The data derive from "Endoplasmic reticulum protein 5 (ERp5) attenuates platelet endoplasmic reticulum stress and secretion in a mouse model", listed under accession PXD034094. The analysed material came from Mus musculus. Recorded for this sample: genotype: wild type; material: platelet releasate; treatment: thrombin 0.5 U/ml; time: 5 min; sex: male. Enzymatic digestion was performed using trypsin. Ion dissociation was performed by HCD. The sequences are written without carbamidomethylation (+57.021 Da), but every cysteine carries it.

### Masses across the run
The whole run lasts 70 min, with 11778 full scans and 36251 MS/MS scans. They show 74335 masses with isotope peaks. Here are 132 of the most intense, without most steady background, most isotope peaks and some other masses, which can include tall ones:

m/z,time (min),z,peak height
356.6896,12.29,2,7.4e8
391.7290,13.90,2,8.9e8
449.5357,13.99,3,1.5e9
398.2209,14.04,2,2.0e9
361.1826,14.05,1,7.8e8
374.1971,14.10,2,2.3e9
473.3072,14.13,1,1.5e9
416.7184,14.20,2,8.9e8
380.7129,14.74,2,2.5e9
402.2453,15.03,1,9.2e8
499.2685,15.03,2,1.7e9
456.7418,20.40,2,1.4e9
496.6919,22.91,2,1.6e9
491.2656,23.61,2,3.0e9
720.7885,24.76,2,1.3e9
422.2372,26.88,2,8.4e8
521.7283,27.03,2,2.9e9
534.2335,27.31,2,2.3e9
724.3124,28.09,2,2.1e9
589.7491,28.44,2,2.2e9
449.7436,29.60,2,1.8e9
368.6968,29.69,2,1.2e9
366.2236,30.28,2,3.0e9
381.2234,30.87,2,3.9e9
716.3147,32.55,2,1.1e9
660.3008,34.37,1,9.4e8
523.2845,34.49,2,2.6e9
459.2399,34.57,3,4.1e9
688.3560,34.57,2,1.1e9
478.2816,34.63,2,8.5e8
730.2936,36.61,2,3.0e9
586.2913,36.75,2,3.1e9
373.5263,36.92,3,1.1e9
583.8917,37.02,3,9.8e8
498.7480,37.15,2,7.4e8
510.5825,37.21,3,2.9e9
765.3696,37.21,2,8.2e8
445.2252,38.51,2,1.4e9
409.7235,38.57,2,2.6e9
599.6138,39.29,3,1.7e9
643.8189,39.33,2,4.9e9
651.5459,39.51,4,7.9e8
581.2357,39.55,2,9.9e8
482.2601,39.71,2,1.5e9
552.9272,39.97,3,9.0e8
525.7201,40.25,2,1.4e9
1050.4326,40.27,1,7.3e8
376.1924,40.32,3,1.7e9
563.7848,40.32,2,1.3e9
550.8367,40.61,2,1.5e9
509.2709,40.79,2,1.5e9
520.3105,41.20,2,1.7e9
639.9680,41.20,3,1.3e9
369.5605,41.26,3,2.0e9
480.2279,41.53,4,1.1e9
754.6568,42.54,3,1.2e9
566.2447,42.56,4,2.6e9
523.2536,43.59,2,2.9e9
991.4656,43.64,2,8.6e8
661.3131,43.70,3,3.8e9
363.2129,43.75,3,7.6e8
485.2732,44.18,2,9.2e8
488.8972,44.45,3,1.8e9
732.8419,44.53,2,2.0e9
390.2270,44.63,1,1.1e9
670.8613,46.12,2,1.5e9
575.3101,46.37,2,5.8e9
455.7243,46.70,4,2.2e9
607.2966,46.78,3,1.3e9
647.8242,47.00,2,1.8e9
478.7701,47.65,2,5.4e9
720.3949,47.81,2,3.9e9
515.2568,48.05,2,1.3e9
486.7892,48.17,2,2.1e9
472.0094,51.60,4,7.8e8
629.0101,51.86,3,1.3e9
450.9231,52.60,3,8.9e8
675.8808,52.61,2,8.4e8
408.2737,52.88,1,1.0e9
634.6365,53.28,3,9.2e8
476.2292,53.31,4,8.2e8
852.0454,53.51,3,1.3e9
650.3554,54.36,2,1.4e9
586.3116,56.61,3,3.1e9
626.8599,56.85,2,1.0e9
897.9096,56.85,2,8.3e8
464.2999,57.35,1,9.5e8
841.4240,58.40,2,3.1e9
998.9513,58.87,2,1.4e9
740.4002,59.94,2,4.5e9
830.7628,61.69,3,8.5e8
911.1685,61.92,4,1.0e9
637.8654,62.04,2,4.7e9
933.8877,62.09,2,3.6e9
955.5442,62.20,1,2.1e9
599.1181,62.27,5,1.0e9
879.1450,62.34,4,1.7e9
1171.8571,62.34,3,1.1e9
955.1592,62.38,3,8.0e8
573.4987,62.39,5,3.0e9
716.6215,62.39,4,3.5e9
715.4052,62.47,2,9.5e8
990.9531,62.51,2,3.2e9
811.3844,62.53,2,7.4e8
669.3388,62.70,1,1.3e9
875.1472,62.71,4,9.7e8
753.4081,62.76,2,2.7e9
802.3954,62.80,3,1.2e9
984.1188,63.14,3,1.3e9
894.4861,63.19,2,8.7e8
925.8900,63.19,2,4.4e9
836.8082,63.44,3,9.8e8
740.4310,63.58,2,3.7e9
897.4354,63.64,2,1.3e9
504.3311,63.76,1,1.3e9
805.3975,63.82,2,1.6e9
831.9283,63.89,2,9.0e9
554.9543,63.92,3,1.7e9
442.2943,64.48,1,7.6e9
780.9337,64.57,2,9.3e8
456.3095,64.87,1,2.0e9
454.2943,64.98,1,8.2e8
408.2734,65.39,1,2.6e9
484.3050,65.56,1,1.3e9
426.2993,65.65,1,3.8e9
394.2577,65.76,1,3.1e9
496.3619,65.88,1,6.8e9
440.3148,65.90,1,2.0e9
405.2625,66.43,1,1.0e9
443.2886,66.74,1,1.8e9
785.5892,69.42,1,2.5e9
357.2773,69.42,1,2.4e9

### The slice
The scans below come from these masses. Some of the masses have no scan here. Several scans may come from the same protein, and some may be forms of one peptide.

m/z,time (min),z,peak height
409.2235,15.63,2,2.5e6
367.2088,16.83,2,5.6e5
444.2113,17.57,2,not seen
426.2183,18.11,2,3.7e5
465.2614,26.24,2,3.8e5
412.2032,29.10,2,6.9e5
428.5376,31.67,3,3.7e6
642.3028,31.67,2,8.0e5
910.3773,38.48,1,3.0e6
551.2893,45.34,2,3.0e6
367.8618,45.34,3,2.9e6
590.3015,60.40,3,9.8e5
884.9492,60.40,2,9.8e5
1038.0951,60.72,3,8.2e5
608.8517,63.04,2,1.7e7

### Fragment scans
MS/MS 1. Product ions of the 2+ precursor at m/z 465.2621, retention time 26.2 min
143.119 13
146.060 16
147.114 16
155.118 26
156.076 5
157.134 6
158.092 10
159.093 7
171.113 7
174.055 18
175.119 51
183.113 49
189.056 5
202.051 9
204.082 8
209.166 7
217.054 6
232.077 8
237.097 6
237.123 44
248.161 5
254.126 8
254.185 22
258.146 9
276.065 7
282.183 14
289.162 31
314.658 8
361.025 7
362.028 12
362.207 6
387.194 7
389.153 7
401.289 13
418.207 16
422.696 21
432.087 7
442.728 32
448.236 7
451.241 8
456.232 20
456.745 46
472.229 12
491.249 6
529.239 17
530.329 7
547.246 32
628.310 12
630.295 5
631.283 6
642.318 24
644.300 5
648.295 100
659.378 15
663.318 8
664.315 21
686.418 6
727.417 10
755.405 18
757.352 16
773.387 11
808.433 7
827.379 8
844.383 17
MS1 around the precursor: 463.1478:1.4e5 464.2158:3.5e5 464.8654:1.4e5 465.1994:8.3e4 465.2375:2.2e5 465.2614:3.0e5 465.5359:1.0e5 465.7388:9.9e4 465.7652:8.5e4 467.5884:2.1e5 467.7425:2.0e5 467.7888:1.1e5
Annotated peaks: 175.119 = y1, 456.745 = prec-NH3++, 642.318 = b5, 755.405 = b6, 529.239 = b4, 659.378 = y5, 401.289 = y3, 158.092 = y1-NH3, 254.126 = b2-NH3, 530.329 = y4
Proposed peptide: NREELLR
ID confidence: 98%
Protein: Band 3 anion transport protein (Slc4a1, P04919)

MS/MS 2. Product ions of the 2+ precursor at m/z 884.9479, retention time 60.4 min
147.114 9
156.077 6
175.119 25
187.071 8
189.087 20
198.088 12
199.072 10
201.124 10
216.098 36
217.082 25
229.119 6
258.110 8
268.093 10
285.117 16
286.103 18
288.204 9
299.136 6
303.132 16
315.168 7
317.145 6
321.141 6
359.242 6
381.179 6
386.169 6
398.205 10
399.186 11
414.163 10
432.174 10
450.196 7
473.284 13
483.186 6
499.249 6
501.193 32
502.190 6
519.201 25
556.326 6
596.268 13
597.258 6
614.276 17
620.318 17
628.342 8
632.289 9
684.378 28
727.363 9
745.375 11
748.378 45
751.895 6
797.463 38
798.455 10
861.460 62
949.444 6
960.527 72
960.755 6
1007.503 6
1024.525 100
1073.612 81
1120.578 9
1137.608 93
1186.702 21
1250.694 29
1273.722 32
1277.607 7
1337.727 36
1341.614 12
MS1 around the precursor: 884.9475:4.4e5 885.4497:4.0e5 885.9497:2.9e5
Annotated peaks: 1024.525 = y8, 1137.608 = y9, 1073.612 = y9-CH4SO, 960.527 = y8-CH4SO, 861.460 = y7, 748.378 = y6, 797.463 = y7-CH4SO, 1337.727 = y11, 216.098 = SQ internal, 1273.722 = y11-CH4SO, 501.193 = b5-H2O, 1250.694 = y10, 684.378 = y6-CH4SO, 175.119 = y1, 217.082 = b2, 519.201 = b5, 1186.702 = y10-CH4SO, 189.087 = a2, 286.103 = b3-H2O, 620.318 = y5, 614.276 = b6-H2O, 285.117 = SQS-H2O internal, 303.132 = SQS internal, 473.284 = y4, 198.088 = SQ-H2O internal, 745.375 = b7, 432.174 = b4, 201.124 = SI internal, 199.072 = b2-H2O, 414.163 = b4-H2O, 632.289 = b6, 288.204 = y2, 1120.578 = y9-NH3, 727.363 = b7-H2O, 299.136 = TSQ-H2O internal, 359.242 = y3, 1007.503 = y8-NH3, 317.145 = TSQ internal
Proposed peptide: DTSQSILYLQM(ox)NALR
ID confidence: 99%
Protein: Immunoglobulin heavy variable 7-1 (Ighv7-1, A0A075B5S2)

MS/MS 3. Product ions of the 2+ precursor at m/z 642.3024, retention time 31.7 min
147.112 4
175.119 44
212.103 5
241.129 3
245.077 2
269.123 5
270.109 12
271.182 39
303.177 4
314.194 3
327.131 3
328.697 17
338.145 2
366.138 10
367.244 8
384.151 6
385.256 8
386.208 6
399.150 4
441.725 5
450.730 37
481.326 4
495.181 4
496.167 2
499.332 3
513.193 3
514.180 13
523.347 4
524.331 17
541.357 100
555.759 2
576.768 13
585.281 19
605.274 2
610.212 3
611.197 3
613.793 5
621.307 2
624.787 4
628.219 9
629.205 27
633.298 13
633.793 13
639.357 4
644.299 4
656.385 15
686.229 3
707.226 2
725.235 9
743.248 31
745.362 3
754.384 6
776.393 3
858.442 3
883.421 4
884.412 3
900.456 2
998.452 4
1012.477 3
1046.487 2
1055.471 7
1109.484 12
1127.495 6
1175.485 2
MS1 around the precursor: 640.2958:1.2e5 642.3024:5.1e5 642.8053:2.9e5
Annotated peaks: 541.357 = y4, 175.119 = y1, 450.730 = y7++, 743.248 = b8, 629.205 = PGDEDD internal, 585.281 = y10++, 524.331 = y4-NH3, 656.385 = y5, 576.768 = y10-NH3++, 633.793 = prec-NH3++, 633.298 = prec-H2O++, 514.180 = PGDED internal, 1109.484 = b11, 270.109 = PGD internal, 366.138 = b5-H2O, 628.219 = b7, 725.235 = b8-H2O, 367.244 = PLR internal, 1055.471 = y9-NH3, 384.151 = b5, 754.384 = y6-NH3, 386.208 = y6++, 441.725 = y7-H2O++, 613.793 = y11++, 269.123 = b4, 212.103 = b3, 399.150 = PGDE internal, 523.347 = y4-H2O, 883.421 = y7-NH3, 639.357 = y5-NH3, 998.452 = y8-NH3, 495.181 = b6-H2O, 513.193 = b6, 327.131 = GPGD internal, 314.194 = y2-NH3, 610.212 = b7-H2O, 241.129 = a4, 605.274 = y11-NH3++, 245.077 = DE internal, 900.456 = y7
Proposed peptide: GGPGDEDDPLRR
ID confidence: 99%
Protein: Band 3 anion transport protein (Slc4a1, P04919)

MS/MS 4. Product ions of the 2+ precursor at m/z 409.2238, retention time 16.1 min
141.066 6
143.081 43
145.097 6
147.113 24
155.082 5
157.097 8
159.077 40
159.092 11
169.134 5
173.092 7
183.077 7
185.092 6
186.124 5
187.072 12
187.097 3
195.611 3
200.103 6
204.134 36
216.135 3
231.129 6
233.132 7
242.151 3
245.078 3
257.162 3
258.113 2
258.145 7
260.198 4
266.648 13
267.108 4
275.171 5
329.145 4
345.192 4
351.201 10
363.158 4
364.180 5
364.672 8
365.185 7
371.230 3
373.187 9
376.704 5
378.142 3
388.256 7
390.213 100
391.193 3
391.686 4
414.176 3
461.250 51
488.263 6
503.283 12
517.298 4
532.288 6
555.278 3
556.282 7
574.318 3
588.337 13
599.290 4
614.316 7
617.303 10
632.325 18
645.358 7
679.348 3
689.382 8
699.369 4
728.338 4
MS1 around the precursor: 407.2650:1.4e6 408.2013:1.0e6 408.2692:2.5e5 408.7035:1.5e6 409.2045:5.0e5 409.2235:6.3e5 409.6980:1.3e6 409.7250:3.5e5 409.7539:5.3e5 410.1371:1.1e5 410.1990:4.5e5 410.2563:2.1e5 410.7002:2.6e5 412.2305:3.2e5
Annotated peaks: 204.134 = y2, 147.113 = y1, 588.337 = y6, 388.256 = y4, 614.316 = b7, 645.358 = y7, 173.092 = b2, 145.097 = a2, 155.082 = b2-H2O, 186.124 = y2-H2O, 517.298 = y5, 371.230 = y4-NH3
Proposed peptide: ATGAEALGK
ID confidence: 98%
Protein: Leucine-rich repeat-containing protein 45 (Lrrc45, Q8CIM1)

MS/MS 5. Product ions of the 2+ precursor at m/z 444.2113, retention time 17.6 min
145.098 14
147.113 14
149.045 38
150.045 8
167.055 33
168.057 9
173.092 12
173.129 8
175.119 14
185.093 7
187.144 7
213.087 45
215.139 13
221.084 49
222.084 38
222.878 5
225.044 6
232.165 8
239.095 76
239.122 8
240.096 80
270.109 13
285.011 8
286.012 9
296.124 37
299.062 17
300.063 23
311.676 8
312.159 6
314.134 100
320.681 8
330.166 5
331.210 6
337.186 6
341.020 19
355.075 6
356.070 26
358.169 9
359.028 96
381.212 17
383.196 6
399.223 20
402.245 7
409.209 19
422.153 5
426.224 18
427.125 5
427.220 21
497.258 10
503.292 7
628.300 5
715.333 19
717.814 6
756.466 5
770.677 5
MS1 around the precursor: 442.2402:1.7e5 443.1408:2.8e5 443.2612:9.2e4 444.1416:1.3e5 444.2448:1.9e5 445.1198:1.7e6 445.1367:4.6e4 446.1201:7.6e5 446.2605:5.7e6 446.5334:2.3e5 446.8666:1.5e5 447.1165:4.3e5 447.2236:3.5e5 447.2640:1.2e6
Annotated peaks: 715.333 = y6, 426.224 = y3, 175.119 = y1, 145.098 = a2, 173.092 = b2, 497.258 = y4, 358.169 = y6++, 628.300 = y5
Proposed peptide: TASMAHNR
ID confidence: 75%
Protein: Band 3 anion transport protein (Slc4a1, P04919), if the peptide is right

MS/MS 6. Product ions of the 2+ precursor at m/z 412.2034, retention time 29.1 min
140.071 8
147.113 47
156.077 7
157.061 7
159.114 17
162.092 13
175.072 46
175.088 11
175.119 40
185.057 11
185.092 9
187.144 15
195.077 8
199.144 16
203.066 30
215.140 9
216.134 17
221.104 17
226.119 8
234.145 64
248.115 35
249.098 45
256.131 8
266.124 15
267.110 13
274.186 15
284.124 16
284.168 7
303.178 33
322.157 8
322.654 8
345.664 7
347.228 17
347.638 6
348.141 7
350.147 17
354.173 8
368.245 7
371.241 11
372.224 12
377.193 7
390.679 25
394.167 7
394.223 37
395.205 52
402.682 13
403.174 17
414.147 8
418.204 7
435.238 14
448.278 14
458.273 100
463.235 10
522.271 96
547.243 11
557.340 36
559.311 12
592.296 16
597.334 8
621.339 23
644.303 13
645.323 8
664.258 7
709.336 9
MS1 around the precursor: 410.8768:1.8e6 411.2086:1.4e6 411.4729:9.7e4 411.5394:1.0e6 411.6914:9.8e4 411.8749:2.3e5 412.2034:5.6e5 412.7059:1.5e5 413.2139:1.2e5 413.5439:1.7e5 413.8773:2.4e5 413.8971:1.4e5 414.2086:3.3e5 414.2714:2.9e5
Annotated peaks: 458.273 = y4-CH4SO, 522.271 = y4, 175.072 = a2, 175.119 = y1, 557.340 = y5-CH4SO, 203.066 = b2, 621.339 = y5, 284.124 = b3-H2O, 435.238 = y3, 371.241 = y3-CH4SO, 185.057 = b2-H2O, 322.157 = y2
Proposed peptide: DSVSLM(ox)R
ID confidence: 99%
Protein: Macrophage colony-stimulating factor 1 receptor (Csf1r, P09581)

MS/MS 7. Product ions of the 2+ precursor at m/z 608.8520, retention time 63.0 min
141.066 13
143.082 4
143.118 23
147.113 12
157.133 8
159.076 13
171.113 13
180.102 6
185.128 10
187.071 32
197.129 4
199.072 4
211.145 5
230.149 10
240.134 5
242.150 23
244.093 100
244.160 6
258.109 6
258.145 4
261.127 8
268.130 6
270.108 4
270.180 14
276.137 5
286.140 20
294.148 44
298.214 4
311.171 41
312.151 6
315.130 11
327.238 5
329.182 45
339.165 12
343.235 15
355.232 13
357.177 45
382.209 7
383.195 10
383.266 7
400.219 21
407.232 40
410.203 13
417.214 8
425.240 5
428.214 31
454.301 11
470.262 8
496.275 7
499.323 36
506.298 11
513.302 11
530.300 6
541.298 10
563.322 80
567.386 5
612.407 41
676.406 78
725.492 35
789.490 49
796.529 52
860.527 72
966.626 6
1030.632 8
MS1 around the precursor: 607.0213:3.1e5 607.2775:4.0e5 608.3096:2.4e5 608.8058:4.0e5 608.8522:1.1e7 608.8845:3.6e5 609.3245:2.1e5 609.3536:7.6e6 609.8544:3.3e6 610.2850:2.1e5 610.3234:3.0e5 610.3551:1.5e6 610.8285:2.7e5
Annotated peaks: 244.093 = b3, 563.322 = y5, 676.406 = y6, 860.527 = y8, 796.529 = y8-CH4SO, 789.490 = y7, 329.182 = a4, 357.177 = b4, 294.148 = y2, 612.407 = y6-CH4SO, 407.232 = y3, 499.323 = y5-CH4SO, 725.492 = y7-CH4SO, 187.071 = b2, 428.214 = b5, 143.118 = GL-CO internal, 242.150 = GLA internal, 400.219 = a5, 286.140 = DGL internal, 343.235 = y3-CH4SO, 270.180 = LGV internal, 410.203 = b5-H2O, 355.232 = GLAI internal, 159.076 = a2, 171.113 = GL internal, 339.165 = b4-H2O, 147.113 = y1, 506.298 = y4, 513.302 = a6, 541.298 = b6, 185.128 = LA internal, 230.149 = y2-CH4SO, 261.127 = LM(ox) internal, 157.133 = LA-CO internal, 417.214 = GVLM(ox) internal, 1030.632 = y10, 383.266 = ILGV internal, 276.137 = y2-H2O, 298.214 = LAI internal
Proposed peptide: ADGLAILGVLM(ox)K
ID confidence: 99%
Protein: Carbonic anhydrase 1 (Ca1, P13634)

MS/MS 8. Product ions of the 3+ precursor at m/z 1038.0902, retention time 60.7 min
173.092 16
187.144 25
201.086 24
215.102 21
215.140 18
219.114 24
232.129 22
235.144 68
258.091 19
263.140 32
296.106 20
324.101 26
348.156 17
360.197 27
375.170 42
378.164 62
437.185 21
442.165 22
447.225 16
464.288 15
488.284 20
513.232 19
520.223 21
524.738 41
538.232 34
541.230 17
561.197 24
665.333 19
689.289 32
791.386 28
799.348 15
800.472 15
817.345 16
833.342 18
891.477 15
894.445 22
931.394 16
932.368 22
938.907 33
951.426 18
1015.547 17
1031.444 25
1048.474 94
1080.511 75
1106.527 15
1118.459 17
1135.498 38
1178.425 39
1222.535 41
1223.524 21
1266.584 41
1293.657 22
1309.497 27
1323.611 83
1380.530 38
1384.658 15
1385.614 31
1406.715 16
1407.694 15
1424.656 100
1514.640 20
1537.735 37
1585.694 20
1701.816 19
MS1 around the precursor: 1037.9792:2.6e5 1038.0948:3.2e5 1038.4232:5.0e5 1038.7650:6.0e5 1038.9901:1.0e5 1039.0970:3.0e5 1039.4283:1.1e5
Annotated peaks: 1048.474 = y9, 235.144 = a2, 378.164 = b3, 524.738 = y9++, 1222.535 = y11, 1135.498 = y10, 1380.530 = b11, 689.289 = PCSTDK internal, 263.140 = b2, 1385.614 = y12, 791.386 = y7, 1309.497 = b10, 1031.444 = y9-NH3, 561.197 = PCSTD internal, 232.129 = y2, 215.102 = y2-NH3, 488.284 = y4, 1514.640 = y13, 1585.694 = y14, 513.232 = a4, 951.426 = y8, 833.342 = b6, 541.230 = b4, 348.156 = FAE internal, 1118.459 = y10-NH3
Proposed peptide: VYDYYETDEMAFAEYSSPCSTDKQNV
ID confidence: 99%
Protein: Murinoglobulin-1 (Mug1, P28665)
Likely interfering peptide: TICYITGWGETQGTFGAGR/2 at m/z 1037.98, with 215.140 = b2, 360.197 = y4, 375.170 = b3, 538.232 = b4, 665.333 = y7, 894.445 = y9, 1080.511 = y11, 1266.584 = y12, 1323.611 = y13, 1424.656 = y14, 1537.735 = y15

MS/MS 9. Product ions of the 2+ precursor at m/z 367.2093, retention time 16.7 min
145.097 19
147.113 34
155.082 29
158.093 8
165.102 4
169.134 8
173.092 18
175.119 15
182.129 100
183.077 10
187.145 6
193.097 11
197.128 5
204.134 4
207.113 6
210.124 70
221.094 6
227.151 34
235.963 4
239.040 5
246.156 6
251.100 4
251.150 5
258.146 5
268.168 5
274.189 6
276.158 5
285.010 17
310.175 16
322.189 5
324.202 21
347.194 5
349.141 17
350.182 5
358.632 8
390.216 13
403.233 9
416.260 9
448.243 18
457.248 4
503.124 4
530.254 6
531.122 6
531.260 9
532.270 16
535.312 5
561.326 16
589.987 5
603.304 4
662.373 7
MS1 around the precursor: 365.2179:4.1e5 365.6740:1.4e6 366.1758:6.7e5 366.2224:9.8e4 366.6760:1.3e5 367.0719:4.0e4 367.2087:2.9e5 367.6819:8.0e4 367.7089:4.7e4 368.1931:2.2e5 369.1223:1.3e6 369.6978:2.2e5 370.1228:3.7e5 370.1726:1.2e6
Annotated peaks: 147.113 = y1, 155.082 = b2-H2O, 145.097 = a2, 448.243 = y4, 173.092 = b2, 561.326 = y5, 662.373 = y6, 347.194 = y3, 268.168 = b3-H2O, 258.146 = y2-H2O, 276.158 = y2
Proposed peptide: ATLTAEK
ID confidence: 99%
Protein: Immunoglobulin heavy variable 1-76 (Ighv1-76, A0A0G2JFE9)

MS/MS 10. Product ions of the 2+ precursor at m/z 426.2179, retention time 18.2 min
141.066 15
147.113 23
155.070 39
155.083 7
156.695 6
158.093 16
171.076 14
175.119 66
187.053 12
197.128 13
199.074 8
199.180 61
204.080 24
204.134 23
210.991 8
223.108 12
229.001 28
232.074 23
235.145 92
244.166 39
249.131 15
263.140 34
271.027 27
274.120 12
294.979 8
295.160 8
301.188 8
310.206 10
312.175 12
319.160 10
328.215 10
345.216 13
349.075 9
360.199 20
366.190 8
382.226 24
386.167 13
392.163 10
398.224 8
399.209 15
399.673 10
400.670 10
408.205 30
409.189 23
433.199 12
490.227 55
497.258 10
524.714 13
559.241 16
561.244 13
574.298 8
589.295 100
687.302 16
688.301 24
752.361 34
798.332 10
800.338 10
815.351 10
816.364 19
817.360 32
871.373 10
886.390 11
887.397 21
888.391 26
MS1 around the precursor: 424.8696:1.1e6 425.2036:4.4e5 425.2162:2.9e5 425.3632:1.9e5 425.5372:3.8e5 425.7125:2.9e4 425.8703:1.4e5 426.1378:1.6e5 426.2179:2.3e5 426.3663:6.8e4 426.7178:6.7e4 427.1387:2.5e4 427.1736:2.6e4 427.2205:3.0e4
Annotated peaks: 589.295 = y6, 235.145 = a2, 490.227 = y5, 263.140 = b2, 752.361 = y7, 688.301 = b7-NH3, 147.113 = y1, 204.134 = y2, 687.302 = b7-H2O, 386.167 = VGND internal, 433.199 = y4, 319.160 = y3
Proposed peptide: VYVGNDGK
ID confidence: 99%
Protein: Alpha-amylase 1 (Amy1, P00687)

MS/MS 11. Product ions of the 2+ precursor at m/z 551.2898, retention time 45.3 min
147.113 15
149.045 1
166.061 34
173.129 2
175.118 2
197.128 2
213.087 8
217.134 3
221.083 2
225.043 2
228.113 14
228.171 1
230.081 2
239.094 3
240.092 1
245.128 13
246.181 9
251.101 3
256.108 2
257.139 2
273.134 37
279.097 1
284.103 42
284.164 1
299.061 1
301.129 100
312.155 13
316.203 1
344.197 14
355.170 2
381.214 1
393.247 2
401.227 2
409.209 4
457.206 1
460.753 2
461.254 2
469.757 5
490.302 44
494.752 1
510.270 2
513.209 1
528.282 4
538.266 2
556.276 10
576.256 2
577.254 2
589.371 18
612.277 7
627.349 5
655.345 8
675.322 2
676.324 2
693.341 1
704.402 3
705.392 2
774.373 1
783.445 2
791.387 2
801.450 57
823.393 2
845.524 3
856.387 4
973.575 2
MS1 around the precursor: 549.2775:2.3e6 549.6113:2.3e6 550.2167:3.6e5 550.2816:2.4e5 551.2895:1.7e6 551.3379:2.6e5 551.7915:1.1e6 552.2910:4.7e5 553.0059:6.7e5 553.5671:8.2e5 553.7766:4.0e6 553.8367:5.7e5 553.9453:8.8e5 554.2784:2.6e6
Annotated peaks: 301.129 = b2, 801.450 = y7, 490.302 = y4, 273.134 = a2, 589.371 = y5, 147.113 = y1, 344.197 = VPF internal, 245.128 = PF internal, 312.155 = PDV internal, 556.276 = PDVPF internal, 246.181 = y2, 213.087 = PD internal, 655.345 = PDVPFV internal, 612.277 = b5, 469.757 = y8++, 409.209 = PDVP internal, 217.134 = PF-CO internal, 704.402 = y6, 393.247 = y3, 401.227 = y7++, 460.753 = y8-H2O++, 197.128 = VP internal, 355.170 = b6++, 783.445 = y7-H2O, 228.171 = y2-H2O, 513.209 = b4
Proposed peptide: YHPDVPFVK
ID confidence: 99%
Protein: Band 3 anion transport protein (Slc4a1, P04919)

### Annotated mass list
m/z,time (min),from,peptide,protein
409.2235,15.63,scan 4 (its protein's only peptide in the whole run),ATGAEALGK,Lrrc45 (rests on one peptide)
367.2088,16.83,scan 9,ATLTAEK,Ighv1-76
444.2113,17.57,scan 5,TASMAHNR (uncertain),"Slc4a1, if the peptide is right"
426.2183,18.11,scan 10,VYVGNDGK,Amy1
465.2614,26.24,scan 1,NREELLR,Slc4a1
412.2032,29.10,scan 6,DSVSLM(ox)R,Csf1r
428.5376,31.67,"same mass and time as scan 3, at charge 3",GGPGDEDDPLRR,Slc4a1
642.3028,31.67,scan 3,GGPGDEDDPLRR,Slc4a1
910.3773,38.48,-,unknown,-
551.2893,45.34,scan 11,YHPDVPFVK,Slc4a1
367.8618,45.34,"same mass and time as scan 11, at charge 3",YHPDVPFVK,Slc4a1
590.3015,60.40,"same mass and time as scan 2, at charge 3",DTSQSILYLQM(ox)NALR,Ighv7-1
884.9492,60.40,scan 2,DTSQSILYLQM(ox)NALR,Ighv7-1
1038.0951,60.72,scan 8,VYDYYETDEMAFAEYSSPCSTDKQNV,Mug1
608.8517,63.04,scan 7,ADGLAILGVLM(ox)K,Ca1

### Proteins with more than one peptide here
- Scans 1, 3 and 11: 3 peptides of Band 3 anion transport protein (Slc4a1, P04919). These scans cover residues 316-322, 382-393 and 836-844 of its 929 residues. Scan 5 may belong here too.